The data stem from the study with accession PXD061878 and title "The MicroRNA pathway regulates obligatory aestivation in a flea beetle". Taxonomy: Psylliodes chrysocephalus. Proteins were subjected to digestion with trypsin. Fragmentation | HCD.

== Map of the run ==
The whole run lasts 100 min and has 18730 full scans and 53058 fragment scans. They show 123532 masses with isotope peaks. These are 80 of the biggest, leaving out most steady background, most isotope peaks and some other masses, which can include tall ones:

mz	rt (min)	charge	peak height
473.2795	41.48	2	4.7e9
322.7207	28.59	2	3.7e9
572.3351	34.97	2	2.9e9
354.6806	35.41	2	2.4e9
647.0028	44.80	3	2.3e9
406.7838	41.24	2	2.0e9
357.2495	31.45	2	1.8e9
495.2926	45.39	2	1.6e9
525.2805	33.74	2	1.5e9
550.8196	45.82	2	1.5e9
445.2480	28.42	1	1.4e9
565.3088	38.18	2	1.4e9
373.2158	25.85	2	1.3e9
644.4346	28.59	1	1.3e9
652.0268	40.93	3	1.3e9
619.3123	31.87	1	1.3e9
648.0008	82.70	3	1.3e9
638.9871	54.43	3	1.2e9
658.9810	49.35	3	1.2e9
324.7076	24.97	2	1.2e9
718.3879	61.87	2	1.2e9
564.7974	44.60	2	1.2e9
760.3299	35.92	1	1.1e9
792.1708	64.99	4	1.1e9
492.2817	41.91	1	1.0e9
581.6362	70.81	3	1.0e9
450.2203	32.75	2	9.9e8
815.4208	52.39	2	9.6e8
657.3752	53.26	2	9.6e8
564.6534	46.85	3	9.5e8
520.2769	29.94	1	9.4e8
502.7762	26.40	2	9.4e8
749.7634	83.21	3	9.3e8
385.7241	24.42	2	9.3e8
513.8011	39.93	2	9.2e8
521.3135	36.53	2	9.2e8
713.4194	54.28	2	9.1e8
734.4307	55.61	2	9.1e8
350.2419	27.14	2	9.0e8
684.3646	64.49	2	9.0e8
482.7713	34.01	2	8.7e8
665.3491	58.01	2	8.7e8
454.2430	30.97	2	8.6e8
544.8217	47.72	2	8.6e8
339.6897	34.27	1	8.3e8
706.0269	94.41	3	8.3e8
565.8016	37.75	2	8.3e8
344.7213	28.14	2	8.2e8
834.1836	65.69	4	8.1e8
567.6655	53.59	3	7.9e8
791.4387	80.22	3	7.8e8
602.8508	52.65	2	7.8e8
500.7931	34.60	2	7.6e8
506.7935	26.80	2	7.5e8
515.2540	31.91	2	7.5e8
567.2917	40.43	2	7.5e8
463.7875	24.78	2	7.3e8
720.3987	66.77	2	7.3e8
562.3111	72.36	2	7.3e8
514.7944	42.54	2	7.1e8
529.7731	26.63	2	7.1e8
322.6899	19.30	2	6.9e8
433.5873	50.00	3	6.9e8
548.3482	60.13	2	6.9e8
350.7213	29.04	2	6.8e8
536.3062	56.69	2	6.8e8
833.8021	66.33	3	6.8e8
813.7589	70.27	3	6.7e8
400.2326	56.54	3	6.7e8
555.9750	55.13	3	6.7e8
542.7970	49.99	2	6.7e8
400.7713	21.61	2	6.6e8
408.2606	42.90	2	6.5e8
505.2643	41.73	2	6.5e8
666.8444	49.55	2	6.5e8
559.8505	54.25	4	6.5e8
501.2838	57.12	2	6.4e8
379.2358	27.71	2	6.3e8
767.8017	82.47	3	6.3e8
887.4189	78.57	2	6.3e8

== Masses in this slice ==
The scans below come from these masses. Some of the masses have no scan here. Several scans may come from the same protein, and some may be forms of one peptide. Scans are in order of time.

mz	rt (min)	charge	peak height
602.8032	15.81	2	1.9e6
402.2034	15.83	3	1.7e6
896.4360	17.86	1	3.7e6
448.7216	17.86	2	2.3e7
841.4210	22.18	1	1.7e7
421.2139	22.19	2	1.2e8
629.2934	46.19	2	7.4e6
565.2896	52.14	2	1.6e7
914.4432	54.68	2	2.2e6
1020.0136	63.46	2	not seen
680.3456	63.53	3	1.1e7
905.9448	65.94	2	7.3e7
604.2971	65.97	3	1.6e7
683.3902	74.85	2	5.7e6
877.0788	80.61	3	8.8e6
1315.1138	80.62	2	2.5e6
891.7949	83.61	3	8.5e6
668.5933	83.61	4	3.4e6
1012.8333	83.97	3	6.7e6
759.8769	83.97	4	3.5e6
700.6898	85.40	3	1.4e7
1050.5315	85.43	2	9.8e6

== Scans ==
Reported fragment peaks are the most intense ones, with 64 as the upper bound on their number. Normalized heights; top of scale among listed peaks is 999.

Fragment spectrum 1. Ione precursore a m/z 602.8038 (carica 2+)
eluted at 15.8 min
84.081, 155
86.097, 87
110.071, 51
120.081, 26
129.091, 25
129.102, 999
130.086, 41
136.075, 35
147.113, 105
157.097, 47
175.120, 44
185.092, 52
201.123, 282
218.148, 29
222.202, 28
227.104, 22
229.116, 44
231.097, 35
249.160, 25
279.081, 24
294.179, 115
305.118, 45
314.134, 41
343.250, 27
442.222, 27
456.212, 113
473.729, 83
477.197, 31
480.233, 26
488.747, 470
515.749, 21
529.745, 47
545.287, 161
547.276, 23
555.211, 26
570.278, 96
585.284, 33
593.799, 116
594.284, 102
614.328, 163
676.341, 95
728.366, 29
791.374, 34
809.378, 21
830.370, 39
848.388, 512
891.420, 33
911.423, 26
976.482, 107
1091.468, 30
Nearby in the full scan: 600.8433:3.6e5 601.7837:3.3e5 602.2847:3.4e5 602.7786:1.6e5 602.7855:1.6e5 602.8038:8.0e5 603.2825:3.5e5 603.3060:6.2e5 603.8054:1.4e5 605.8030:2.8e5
ID: DLKGDTSGHFK [confident, 99%]
Source protein: Annexin (PSYICH_LOCUS8750, A0A9P0GAD9)
Assigned peaks:
mz,ion
84.081,K-17 immonium
86.097,L/I immonium
110.071,H immonium
120.081,F immonium
129.102,y1-18
130.086,y1-17
147.113,y1
201.123,a2
229.116,b2
294.179,y2
456.212,b9^2
480.233,y9-17^2
488.747,y9^2
529.745,b10^2
545.287,y10^2
593.799,parent-18^2
594.284,parent-17^2
676.341,y6
791.374,y7
830.370,y8-18
848.388,y8
911.423,b9
976.482,y9

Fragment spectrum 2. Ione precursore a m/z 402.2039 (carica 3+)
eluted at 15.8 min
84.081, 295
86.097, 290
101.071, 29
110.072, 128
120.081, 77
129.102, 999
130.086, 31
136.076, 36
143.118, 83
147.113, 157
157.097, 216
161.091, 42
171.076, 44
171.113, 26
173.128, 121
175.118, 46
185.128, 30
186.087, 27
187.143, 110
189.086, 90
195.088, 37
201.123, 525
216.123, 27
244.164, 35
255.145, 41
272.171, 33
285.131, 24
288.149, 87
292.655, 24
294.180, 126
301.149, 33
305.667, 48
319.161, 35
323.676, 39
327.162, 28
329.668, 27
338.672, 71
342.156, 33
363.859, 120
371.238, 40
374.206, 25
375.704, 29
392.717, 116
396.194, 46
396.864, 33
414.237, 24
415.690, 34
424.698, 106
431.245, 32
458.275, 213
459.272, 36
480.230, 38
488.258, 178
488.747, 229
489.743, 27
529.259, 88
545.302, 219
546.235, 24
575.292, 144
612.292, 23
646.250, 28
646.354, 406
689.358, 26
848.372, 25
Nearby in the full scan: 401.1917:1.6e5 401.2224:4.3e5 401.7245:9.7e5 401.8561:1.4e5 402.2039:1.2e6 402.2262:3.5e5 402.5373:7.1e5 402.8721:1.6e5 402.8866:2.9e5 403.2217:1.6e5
The same neutral mass as scan 1, at another charge and at about the same time. Shared peaks include that scan's y1, y2 and y9^2.
ID: DLKGDTSGHFK [confident, 99%]
Source protein: Annexin (PSYICH_LOCUS8750, A0A9P0GAD9)
Assigned peaks:
mz,ion
84.081,K-17 immonium
86.097,L/I immonium
110.072,H immonium
120.081,F immonium
129.102,y1-18
130.086,y1-17
147.113,y1
201.123,a2
216.123,y3^2
288.149,y5^2
294.180,y2
301.149,int(KGD)
329.668,y6-18^2
338.672,y6^2
342.156,int(GHF)
363.859,y10^3
396.194,y7^2
414.237,b4
415.690,y8-18^2
424.698,y8^2
431.245,y3
480.230,y9-17^2
488.258,y4
488.747,y9^2
529.259,b5
575.292,y5
612.292,b6-18

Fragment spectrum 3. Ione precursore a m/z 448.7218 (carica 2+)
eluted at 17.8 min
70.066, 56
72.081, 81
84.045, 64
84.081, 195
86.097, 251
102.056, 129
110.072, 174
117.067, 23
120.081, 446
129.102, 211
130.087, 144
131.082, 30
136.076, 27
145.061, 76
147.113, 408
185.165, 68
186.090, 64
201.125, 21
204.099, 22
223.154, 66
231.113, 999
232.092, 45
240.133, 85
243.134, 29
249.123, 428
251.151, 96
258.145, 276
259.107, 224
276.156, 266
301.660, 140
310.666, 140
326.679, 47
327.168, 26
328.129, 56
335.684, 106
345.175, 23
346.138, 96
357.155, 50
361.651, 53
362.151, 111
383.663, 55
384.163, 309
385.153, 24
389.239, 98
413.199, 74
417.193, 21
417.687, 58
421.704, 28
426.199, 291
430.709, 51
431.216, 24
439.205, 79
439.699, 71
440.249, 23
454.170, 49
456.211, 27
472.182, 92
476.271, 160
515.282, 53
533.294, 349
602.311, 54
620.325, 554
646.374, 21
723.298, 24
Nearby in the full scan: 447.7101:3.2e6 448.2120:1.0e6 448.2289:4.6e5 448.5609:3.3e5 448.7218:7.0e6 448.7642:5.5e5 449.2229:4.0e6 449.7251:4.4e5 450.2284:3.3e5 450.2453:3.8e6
ID: EFSGSIEK [confident, 98%]
Source protein: Annexin (PSYICH_LOCUS8750, A0A9P0GAD9)
Assigned peaks:
mz,ion
84.045,E-18 immonium
84.081,K-17 immonium
86.097,L/I immonium
102.056,a1
117.067,int(SG-28)
120.081,F immonium
129.102,y1-18
130.087,y1-17
145.061,int(SG)
147.113,y1
201.125,int(SI)
232.092,int(SGS)
243.134,int(IE)
249.123,a2
258.145,y2-18
259.107,b2-18
276.156,y2
301.660,y6-18^2
310.666,y6^2
345.175,int(SGSI)
346.138,b3-18
389.239,y3
476.271,y4
515.282,y5-18
533.294,y5
602.311,y6-18
620.325,y6

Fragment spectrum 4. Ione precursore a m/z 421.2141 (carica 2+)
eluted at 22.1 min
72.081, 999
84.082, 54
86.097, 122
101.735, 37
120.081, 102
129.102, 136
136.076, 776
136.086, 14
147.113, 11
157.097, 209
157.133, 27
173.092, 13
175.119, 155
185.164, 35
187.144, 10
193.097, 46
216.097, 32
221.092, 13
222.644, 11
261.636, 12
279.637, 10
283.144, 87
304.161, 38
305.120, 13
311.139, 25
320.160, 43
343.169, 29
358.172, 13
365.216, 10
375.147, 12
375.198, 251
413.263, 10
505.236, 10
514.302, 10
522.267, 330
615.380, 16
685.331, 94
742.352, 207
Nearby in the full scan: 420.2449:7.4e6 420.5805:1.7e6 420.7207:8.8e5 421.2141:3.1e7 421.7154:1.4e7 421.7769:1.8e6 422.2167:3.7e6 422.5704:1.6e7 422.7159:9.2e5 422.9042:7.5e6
ID: VGYFAER [confident, 99%]
Source protein: Annexin (PSYICH_LOCUS8750, A0A9P0GAD9)
Assigned peaks:
mz,ion
72.081,V immonium
120.081,F immonium
129.102,a2
136.076,Y immonium
157.097,b2
175.119,y1
193.097,int(GY-28)
221.092,int(GY)
261.636,y4^2
283.144,int(YF-28)
304.161,y2
311.139,int(YF)
320.160,b3
343.169,y5^2
358.172,y3-17
375.198,y3
505.236,y4-17
522.267,y4
685.331,y5
742.352,y6

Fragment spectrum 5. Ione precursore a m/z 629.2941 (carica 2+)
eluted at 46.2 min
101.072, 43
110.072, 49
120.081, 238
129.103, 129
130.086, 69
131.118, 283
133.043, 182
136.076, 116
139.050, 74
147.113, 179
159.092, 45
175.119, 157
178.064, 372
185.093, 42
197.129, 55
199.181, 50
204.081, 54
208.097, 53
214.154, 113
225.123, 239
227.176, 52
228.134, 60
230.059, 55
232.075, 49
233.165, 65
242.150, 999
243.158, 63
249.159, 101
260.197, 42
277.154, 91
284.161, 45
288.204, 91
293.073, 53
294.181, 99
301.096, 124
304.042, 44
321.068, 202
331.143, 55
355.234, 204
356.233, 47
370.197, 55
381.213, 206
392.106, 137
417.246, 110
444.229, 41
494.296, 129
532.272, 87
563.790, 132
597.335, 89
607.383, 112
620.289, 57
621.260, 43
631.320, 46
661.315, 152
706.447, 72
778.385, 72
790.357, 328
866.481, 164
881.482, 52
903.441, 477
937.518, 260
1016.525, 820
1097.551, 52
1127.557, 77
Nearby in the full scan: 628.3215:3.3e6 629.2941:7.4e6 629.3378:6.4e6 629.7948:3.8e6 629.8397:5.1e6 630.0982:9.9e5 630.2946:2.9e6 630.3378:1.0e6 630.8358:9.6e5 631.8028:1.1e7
ID: C(+57.02)C(+57.02)AC(+57.02)VLLSFK [leaning, 75%]; else something unlisted [doubtful, 25%]
Assigned peaks:
mz,ion
120.081,F immonium
129.103,y1-18
130.086,y1-17
133.043,a1
147.113,y1
277.154,y2-17
293.073,a2
294.181,y2
321.068,b2
331.143,int(AC(+57.02)V)
381.213,y3
392.106,b3
444.229,int(AC(+57.02)VL)
494.296,y4
607.383,y5
620.289,parent-18^2
706.447,y6
866.481,y7
937.518,y8
1097.551,y9

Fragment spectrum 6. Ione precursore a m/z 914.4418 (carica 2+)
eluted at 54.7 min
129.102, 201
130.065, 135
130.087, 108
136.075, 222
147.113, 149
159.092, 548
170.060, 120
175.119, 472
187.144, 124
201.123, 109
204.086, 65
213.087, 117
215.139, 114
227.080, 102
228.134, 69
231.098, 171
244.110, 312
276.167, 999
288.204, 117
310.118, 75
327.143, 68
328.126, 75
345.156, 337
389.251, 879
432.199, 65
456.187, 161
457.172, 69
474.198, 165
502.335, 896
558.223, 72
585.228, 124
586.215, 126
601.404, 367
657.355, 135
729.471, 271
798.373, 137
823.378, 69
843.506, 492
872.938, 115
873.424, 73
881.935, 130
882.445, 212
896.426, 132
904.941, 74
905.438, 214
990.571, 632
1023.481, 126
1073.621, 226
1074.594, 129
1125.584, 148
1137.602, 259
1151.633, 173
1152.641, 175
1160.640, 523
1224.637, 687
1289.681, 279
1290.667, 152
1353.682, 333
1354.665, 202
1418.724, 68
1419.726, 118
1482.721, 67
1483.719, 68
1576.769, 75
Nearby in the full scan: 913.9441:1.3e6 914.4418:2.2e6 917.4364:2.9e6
ID: WGTEESM(+15.99)FNQVLITR as its M+1 isotope [confident, 99%]
Source protein: Annexin (PSYICH_LOCUS8750, A0A9P0GAD9)
Assigned peaks:
mz,ion
159.092,W immonium
175.119,y1
187.144,int(IT-28)
213.087,int(TE-18)
215.139,int(IT)
228.134,int(QV)
231.098,int(TE)
244.110,b2
276.167,y2
327.143,b3-18
345.156,b3
389.251,y3
456.187,b4-18
474.198,b4
502.335,y4
585.228,b5-18
601.404,y5
843.506,y7
904.941,parent-18^2
905.438,parent-18^2 iso1
990.571,y8
1137.602,y9
1160.640,y10-64
1224.637,y10
1289.681,y11-64
1353.682,y11
1418.724,y12-64
1419.726,y12-64 iso1
1482.721,y12
1483.719,y12 iso1

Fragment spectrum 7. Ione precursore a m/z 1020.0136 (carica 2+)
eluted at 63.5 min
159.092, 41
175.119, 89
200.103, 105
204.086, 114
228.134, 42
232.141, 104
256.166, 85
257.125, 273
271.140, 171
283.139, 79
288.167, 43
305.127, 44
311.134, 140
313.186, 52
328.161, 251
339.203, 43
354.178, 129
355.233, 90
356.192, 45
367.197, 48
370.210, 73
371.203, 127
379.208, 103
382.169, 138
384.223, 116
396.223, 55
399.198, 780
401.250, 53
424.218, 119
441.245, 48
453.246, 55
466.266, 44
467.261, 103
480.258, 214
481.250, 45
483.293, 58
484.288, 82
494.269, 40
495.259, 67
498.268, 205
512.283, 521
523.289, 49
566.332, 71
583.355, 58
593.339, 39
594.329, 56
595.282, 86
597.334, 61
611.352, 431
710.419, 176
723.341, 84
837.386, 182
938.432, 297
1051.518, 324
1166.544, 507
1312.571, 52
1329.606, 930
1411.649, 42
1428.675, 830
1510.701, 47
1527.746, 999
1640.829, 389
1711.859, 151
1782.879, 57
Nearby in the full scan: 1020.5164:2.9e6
ID: GAQAAIVVYDITNQDTFGR [confident, 99%]
Source protein: small monomeric GTPase (PSYICH_LOCUS5608, A0A9P0GC58)
Assigned peaks:
mz,ion
175.119,y1
200.103,int(AQ)
232.141,y2
256.166,int(AAI)
257.125,b3
271.140,int(AQA)
311.134,b4-17
328.161,b4
355.233,int(AAIV)
371.203,a5
379.208,y3
382.169,b5-17
384.223,int(QAAI)
399.198,b5
480.258,y4
484.288,a6
494.269,b6-18
495.259,b6-17
512.283,b6
583.355,a7
593.339,b7-18
594.329,b7-17
595.282,y5
611.352,b7
710.419,b8
723.341,y6
837.386,y7
938.432,y8
1051.518,y9
1166.544,y10
1312.571,y11-17
1329.606,y11
1411.649,y12-17
1428.675,y12
1527.746,y13
1640.829,y14
1711.859,y15

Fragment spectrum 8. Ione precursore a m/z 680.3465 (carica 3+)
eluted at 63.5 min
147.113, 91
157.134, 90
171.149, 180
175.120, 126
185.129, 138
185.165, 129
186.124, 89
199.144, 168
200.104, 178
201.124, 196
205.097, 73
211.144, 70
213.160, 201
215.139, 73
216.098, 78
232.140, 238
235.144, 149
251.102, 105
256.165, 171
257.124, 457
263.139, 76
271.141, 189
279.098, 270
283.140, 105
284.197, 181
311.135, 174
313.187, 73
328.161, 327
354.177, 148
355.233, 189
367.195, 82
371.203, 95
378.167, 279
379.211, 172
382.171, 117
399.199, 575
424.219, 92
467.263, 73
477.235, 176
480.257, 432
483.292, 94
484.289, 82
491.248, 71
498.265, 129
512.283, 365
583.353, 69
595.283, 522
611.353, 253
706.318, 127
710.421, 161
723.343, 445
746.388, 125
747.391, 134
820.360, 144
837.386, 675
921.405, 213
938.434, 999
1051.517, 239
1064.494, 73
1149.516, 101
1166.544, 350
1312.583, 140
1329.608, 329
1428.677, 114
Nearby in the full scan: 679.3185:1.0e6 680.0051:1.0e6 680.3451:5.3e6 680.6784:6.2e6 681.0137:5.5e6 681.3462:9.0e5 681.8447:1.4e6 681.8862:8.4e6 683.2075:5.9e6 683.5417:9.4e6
Same neutral mass as scan 7, at another charge and at about the same time. Recurring here: that scan's y5, y6, y7, y8, y9, y10, y11 and y12.
ID: GAQAAIVVYDITNQDTFGR [confident, 99%]
Source protein: small monomeric GTPase (PSYICH_LOCUS5608, A0A9P0GC58)
Assigned peaks:
mz,ion
157.134,int(AI-28)
171.149,int(VV-28)
175.120,y1
185.129,int(AI)
185.165,int(IV-28)
199.144,int(VV)
200.104,int(AQ)
205.097,int(FG)
213.160,int(IV)
215.139,int(IT)
216.098,int(TN)
232.140,y2
235.144,int(VY-28)
251.102,int(YD-28)
256.165,int(AAI)
257.124,b3
263.139,int(VY)
271.141,int(AQA)
279.098,int(YD)
284.197,int(AIV)
311.135,b4-17
328.161,b4
355.233,int(AAIV)
371.203,a5
378.167,int(VYD)
379.211,y3
382.171,b5-17
399.199,b5
477.235,int(VVYD)
480.257,y4
484.289,a6
491.248,int(VYDI)
512.283,b6
583.353,a7
595.283,y5
611.353,b7
706.318,y6-17
710.421,b8
723.343,y6
820.360,y7-17
837.386,y7
921.405,y8-17
938.434,y8
1051.517,y9
1149.516,y10-17
1166.544,y10
1312.583,y11-17
1329.608,y11
1428.677,y12

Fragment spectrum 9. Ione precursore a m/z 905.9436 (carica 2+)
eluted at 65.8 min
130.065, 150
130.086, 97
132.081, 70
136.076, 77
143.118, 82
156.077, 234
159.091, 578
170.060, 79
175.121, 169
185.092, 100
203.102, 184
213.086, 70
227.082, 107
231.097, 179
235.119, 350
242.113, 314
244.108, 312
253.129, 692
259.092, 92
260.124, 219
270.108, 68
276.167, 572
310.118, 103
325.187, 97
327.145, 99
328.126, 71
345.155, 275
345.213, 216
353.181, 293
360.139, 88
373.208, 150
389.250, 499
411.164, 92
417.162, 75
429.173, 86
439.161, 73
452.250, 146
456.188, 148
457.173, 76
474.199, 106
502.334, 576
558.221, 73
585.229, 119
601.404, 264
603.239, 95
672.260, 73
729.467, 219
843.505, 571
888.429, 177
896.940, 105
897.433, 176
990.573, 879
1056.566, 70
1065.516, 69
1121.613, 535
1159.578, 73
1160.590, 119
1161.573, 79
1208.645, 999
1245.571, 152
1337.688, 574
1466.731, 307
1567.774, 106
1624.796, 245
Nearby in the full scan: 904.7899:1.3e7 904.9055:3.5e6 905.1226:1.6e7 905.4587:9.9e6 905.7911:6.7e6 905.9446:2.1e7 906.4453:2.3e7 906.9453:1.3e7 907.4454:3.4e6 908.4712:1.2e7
ID: WGTEESMFNQVLITR [confident, 99%]
Source protein: Annexin (PSYICH_LOCUS8750, A0A9P0GAD9)
Assigned peaks:
mz,ion
159.091,W immonium
175.121,y1
203.102,int(TE-28)
213.086,int(TE-18)
231.097,int(TE)
244.108,b2
259.092,int(EE)
276.167,y2
327.145,b3-18
345.155,b3
360.139,int(TEE)
389.250,y3
417.162,int(GTEE)
456.188,b4-18
474.199,b4
502.334,y4
585.229,b5-18
601.404,y5
603.239,b5
672.260,b6-18
729.467,y6
843.505,y7
896.940,parent-18^2
897.433,parent-17^2
990.573,y8
1121.613,y9
1208.645,y10
1337.688,y11
1466.731,y12
1567.774,y13
1624.796,y14

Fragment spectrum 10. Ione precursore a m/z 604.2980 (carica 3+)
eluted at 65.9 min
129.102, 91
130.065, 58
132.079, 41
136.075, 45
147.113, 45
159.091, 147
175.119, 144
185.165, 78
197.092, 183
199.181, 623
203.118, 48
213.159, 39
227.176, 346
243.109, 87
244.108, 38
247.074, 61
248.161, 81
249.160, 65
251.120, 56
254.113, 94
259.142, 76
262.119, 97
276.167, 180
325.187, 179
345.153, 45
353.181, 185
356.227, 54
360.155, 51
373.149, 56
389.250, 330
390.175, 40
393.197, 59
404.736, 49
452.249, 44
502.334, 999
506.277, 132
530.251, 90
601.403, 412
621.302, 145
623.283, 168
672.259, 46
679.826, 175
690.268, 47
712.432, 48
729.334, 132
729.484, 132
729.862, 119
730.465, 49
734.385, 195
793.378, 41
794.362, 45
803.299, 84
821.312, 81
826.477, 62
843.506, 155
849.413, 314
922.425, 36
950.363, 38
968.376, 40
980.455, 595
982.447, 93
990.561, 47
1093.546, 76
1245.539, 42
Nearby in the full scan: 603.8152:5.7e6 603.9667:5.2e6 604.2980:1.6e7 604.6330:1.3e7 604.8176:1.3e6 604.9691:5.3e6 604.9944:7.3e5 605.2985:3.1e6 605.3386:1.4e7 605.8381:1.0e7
Same neutral mass as scan 9, in a different charge state and at about the same time. Shared peaks include that scan's b3, y1, y2, y3, y4, y5, y7 and y8.
ID: WGTEESMFNQVLITR [confident, 99%]
Source protein: Annexin (PSYICH_LOCUS8750, A0A9P0GAD9)
Assigned peaks:
mz,ion
159.091,W immonium
175.119,y1
244.108,b2
259.142,y2-17
276.167,y2
345.153,b3
356.227,y6-18^2
389.250,y3
390.175,int(FNQ)
502.334,y4
601.403,y5
672.259,b6-18
690.268,b6
712.432,y6-17
803.299,b7-18
821.312,b7
826.477,y7-17
843.506,y7
950.363,b8-18
968.376,b8
990.561,y8

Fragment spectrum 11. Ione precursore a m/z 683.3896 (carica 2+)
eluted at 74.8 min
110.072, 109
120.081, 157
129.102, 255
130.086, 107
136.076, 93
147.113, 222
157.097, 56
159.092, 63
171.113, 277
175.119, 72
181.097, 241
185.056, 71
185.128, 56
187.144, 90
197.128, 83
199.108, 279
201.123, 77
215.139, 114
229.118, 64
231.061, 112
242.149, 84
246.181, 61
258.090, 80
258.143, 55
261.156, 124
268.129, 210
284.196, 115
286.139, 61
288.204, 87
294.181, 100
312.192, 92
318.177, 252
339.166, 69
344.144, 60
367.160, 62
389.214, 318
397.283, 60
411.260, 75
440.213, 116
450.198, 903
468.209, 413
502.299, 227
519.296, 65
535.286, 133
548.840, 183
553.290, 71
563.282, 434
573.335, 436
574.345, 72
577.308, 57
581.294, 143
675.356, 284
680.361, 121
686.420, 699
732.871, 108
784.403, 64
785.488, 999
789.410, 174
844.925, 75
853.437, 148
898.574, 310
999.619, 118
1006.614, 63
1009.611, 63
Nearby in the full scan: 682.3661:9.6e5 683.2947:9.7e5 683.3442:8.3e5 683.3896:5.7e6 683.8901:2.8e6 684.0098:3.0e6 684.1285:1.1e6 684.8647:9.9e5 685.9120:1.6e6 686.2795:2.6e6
ID: (-17.03)-QASPTIVIALAGNK [confident, 99%]
Source protein: small monomeric GTPase (PSYICH_LOCUS5608, A0A9P0GC58)
Assigned peaks:
mz,ion
129.102,y1-18
130.086,y1-17
147.113,y1
171.113,int(PT-28)
181.097,int(PT-18)
185.128,int(IA)
187.144,int(TI-28)
197.128,int(TI-18)
199.108,int(PT)
215.139,int(TI)
242.149,int(LAG)
261.156,y2
268.129,int(SPT-18)
284.196,int(VIA)
286.139,int(SPT)
294.181,int(PTI-18)
312.192,int(PTI)
318.177,y3
339.166,a4
367.160,b4
389.214,y4
397.283,int(IVIA)
411.260,int(PTIV)
440.213,a5
450.198,b5-18
468.209,b5
502.299,y5
548.840,y11^2
563.282,b6-18
573.335,y6
581.294,b6
680.361,b7
686.420,y7
785.488,y8
898.574,y9
999.619,y10

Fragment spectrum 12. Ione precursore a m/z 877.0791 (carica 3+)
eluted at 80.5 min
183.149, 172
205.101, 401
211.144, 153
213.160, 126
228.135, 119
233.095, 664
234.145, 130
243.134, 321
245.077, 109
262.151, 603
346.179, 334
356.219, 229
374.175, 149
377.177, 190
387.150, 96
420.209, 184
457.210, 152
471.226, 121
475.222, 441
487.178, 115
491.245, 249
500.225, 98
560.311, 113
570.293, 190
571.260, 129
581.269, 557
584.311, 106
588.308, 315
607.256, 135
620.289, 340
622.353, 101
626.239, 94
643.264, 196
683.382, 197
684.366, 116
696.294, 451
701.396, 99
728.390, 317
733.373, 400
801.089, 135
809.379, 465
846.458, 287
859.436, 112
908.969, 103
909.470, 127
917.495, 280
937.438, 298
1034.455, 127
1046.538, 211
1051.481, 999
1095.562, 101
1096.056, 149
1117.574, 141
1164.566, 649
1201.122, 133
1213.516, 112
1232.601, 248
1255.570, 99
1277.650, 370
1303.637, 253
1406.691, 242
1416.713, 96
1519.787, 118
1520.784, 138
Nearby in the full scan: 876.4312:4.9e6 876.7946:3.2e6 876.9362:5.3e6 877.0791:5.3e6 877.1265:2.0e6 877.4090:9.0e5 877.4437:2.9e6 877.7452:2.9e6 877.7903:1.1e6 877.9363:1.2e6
ID: DENQGVNEQQALADAEALIEAGESK [confident, 99%]
Source protein: Annexin (PSYICH_LOCUS8750, A0A9P0GAD9)
Assigned peaks:
mz,ion
234.145,y2
245.077,b2
356.219,int(LIE)
387.150,int(ADAE)
420.209,y4
487.178,b4
491.245,y5
620.289,y6
626.239,b6-17
643.264,b6
733.373,y7
846.458,y8
917.495,y9
1046.538,y10
1117.574,y11
1213.516,b11
1232.601,y12
1303.637,y13
1416.713,y14

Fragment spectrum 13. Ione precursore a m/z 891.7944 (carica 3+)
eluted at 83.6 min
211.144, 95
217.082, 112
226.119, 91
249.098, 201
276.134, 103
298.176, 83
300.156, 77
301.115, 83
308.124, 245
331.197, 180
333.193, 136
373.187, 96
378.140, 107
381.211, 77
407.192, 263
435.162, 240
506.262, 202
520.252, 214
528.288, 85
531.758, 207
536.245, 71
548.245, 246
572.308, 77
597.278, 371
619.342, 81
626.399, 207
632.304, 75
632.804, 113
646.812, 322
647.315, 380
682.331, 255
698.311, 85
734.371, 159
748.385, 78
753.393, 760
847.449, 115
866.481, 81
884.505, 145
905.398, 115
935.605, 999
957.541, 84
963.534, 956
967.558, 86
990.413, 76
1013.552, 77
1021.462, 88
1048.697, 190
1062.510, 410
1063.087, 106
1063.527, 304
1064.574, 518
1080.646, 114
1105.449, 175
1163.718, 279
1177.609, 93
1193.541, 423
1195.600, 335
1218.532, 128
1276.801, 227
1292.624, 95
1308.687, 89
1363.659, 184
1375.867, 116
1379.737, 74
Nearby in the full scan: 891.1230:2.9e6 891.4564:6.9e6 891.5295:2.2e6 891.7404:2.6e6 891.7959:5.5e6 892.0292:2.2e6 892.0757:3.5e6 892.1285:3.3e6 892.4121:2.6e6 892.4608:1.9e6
ID: SELGGKFEDVMVALMTPLPQFYAK as its M+2 isotope [confident, 99%]
Source protein: Annexin (PSYICH_LOCUS8750, A0A9P0GAD9)
Assigned peaks:
mz,ion
211.144,int(PL)
217.082,b2
226.119,int(PQ)
276.134,int(QF)
300.156,int(ELG)
333.193,int(GKF)
373.187,int(PQF)
381.211,y3
528.288,y4
531.758,b10^2
572.308,b6
597.278,b11^2
646.812,b12^2
647.315,b12^2 iso1
682.331,b13^2
753.393,y6
866.481,y7
963.534,y8
1062.510,b10
1063.527,b20-18^2
1064.574,y9
1177.609,y10-18
1193.541,b11
1195.600,y10
1292.624,b12
1308.687,y11
1363.659,b13
1379.737,y12

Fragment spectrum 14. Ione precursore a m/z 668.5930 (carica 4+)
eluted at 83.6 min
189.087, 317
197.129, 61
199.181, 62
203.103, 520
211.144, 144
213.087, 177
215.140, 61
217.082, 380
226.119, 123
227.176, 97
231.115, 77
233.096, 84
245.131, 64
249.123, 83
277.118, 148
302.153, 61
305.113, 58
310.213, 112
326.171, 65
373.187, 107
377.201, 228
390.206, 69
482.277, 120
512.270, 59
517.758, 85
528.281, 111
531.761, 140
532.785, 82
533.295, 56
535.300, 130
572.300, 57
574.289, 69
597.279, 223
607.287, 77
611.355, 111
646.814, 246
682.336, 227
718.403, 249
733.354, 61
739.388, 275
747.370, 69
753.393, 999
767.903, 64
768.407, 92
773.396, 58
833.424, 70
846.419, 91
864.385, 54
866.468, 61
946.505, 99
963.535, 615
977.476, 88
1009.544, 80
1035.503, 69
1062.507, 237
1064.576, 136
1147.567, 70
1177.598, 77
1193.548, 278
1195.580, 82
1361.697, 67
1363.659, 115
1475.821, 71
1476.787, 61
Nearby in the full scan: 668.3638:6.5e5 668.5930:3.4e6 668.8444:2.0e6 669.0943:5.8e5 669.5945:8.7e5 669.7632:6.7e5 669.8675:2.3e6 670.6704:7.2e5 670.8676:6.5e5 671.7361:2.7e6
ID: SELGGKFEDVMVALMTPLPQFYAK [fairly confident, 90%]
Source protein: Annexin (PSYICH_LOCUS8750, A0A9P0GAD9)
Assigned peaks:
mz,ion
189.087,a2
211.144,int(PL)
217.082,b2
226.119,int(PQ)
231.115,int(VM)
233.096,int(MT)
245.131,int(LM)
249.123,int(FE-28)
277.118,int(FE)
302.153,int(MVA)
373.187,int(PQF)
377.201,y6^2
482.277,y8^2
528.281,y4
531.761,b10^2
532.785,y9^2
572.300,b6
597.279,b11^2
607.287,int(PQFYA)
646.814,b12^2
682.336,b13^2
753.393,y6
846.419,b16-17^2
866.468,y7
946.505,y8-17
963.535,y8
1062.507,b10
1064.576,y9
1177.598,y10-18
1193.548,b11
1363.659,b13

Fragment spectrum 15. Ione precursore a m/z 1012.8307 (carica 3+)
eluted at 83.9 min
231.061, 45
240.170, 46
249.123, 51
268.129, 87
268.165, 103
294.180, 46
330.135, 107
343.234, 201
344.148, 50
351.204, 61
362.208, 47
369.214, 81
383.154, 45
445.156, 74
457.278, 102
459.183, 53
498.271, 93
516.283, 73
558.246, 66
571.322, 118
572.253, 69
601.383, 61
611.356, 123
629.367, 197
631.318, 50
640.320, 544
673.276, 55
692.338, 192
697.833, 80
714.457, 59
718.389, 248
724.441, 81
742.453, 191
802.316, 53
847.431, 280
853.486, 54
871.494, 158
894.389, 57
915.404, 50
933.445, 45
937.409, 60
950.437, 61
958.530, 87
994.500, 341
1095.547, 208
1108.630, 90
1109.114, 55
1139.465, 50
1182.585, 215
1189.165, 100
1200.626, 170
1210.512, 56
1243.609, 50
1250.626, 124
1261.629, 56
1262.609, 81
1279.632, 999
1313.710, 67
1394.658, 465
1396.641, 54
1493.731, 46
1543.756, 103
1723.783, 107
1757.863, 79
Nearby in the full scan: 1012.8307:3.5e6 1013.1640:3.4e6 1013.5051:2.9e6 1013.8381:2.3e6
ID: GPITFLLESNQIDDVDPSTFEFNNPVK [confident, 99%]
Source protein: Uncharacterized protein (PSYICH_LOCUS6562, A0A9P0GDM4)
Assigned peaks:
mz,ion
231.061,int(DD)
240.170,a3
249.123,int(TF)
268.165,b3
343.234,y3
344.148,int(IDD)
351.204,b4-18
362.208,int(ITF)
369.214,b4
445.156,int(DDVD)
457.278,y4
459.183,int(ESNQ)
498.271,b5-18
516.283,b5
571.322,y5
611.356,b6-18
629.367,b6
631.318,y11-18^2
640.320,y11^2
697.833,y12^2
714.457,a7
718.389,y6
724.441,b7-18
742.453,b7
847.431,y7
853.486,b8-18
871.494,b8
958.530,b9
994.500,y8
1095.547,y9
1182.585,y10
1200.626,b11
1261.629,y11-18
1262.609,y11-17
1279.632,y11
1313.710,b12
1394.658,y12
1493.731,y13
1543.756,b14
1723.783,y15
1757.863,b16

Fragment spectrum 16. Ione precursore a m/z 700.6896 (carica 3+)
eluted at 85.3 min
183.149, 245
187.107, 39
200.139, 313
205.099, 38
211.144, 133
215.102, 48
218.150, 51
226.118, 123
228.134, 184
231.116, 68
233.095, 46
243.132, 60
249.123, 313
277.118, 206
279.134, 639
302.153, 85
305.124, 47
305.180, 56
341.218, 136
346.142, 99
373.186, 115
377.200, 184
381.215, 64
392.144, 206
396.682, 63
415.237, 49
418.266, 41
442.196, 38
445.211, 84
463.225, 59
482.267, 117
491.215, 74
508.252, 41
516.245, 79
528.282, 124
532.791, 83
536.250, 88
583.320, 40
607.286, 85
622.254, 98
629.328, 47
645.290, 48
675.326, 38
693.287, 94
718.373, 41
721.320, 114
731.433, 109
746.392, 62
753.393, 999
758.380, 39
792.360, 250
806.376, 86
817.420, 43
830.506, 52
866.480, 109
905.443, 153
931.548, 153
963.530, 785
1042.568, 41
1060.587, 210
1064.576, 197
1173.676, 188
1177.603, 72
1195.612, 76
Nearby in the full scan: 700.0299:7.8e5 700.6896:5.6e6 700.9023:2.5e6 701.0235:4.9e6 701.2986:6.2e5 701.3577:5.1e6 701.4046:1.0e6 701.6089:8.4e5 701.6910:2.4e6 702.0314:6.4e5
Against scan 14, the neutral mass is about 571.30 Da lighter. Recurring here: scan 14's y4, y6, y6^2, y7, y8, y8^2, y9 and y9^2. Moved by the same mass: scan 14's b10 to 491.215 (b4 here), b11 to 622.254 (b5 here), b13 to 792.360 (b7 here).
ID: FEDVMVALMTPLPQFYAK [confident, 99%]
Source protein: Annexin (PSYICH_LOCUS8750, A0A9P0GAD9)
Assigned peaks:
mz,ion
183.149,int(PL-28)
187.107,int(DV-28)
200.139,y2-18
205.099,int(MT-28)
211.144,int(PL)
215.102,int(DV)
218.150,y2
226.118,int(PQ)
231.116,int(VM)
233.095,int(MT)
249.123,a2
277.118,b2
302.153,int(MVA)
346.142,int(DVM)
373.186,int(PQF)
377.200,y6^2
381.215,y3
392.144,b3
415.237,int(MVAL)
445.211,int(DVMV)
482.267,y8^2
491.215,b4
528.282,y4
532.791,y9^2
536.250,int(PQFY)
583.320,int(PLPQF)
607.286,int(PQFYA)
622.254,b5
721.320,b6
746.392,int(PLPQFY)
753.393,y6
792.360,b7
866.480,y7
905.443,b8
963.530,y8
1064.576,y9
1177.603,y10-18
1195.612,y10

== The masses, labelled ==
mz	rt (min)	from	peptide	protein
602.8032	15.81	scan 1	DLKGDTSGHFK	Annexin (A0A9P0GAD9)
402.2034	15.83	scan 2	DLKGDTSGHFK	Annexin (A0A9P0GAD9)
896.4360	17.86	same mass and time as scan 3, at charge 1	EFSGSIEK	Annexin (A0A9P0GAD9)
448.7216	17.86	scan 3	EFSGSIEK	Annexin (A0A9P0GAD9)
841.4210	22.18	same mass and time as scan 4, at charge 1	VGYFAER	Annexin (A0A9P0GAD9)
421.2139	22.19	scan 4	VGYFAER	Annexin (A0A9P0GAD9)
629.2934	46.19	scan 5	C(+57.02)C(+57.02)AC(+57.02)VLLSFK (uncertain)	-
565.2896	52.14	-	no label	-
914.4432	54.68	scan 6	WGTEESM(+15.99)FNQVLITR as its M+1 isotope	Annexin (A0A9P0GAD9)
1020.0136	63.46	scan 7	GAQAAIVVYDITNQDTFGR	small monomeric GTPase (A0A9P0GC58)
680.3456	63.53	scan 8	GAQAAIVVYDITNQDTFGR	small monomeric GTPase (A0A9P0GC58)
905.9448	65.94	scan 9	WGTEESMFNQVLITR	Annexin (A0A9P0GAD9)
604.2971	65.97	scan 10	WGTEESMFNQVLITR	Annexin (A0A9P0GAD9)
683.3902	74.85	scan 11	(-17.03)-QASPTIVIALAGNK	small monomeric GTPase (A0A9P0GC58)
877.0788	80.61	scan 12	DENQGVNEQQALADAEALIEAGESK	Annexin (A0A9P0GAD9)
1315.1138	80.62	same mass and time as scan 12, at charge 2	DENQGVNEQQALADAEALIEAGESK	Annexin (A0A9P0GAD9)
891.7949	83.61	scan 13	SELGGKFEDVMVALMTPLPQFYAK as its M+2 isotope	Annexin (A0A9P0GAD9)
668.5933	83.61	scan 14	SELGGKFEDVMVALMTPLPQFYAK	Annexin (A0A9P0GAD9)
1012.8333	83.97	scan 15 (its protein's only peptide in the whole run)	GPITFLLESNQIDDVDPSTFEFNNPVK	Uncharacterized protein (A0A9P0GDM4) (rests on one peptide)
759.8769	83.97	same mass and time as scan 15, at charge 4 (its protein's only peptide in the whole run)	GPITFLLESNQIDDVDPSTFEFNNPVK	Uncharacterized protein (A0A9P0GDM4) (rests on one peptide)
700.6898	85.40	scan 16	FEDVMVALMTPLPQFYAK	Annexin (A0A9P0GAD9)
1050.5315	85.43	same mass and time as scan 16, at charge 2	FEDVMVALMTPLPQFYAK	Annexin (A0A9P0GAD9)

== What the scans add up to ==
- Scans 1, 2, 3, 4, 6, 9, 10, 12, 13, 14 and 16: 7 peptides of Annexin (PSYICH_LOCUS8750, A0A9P0GAD9). These scans cover residues 77-100, 146-156, 168-207, 234-241 and 254-260 of its 325 residues.
- Scans 7, 8 and 11: 2 peptides of small monomeric GTPase (PSYICH_LOCUS5608, A0A9P0GC58). These scans cover residues 94-112 and 123-136 of its 216 residues.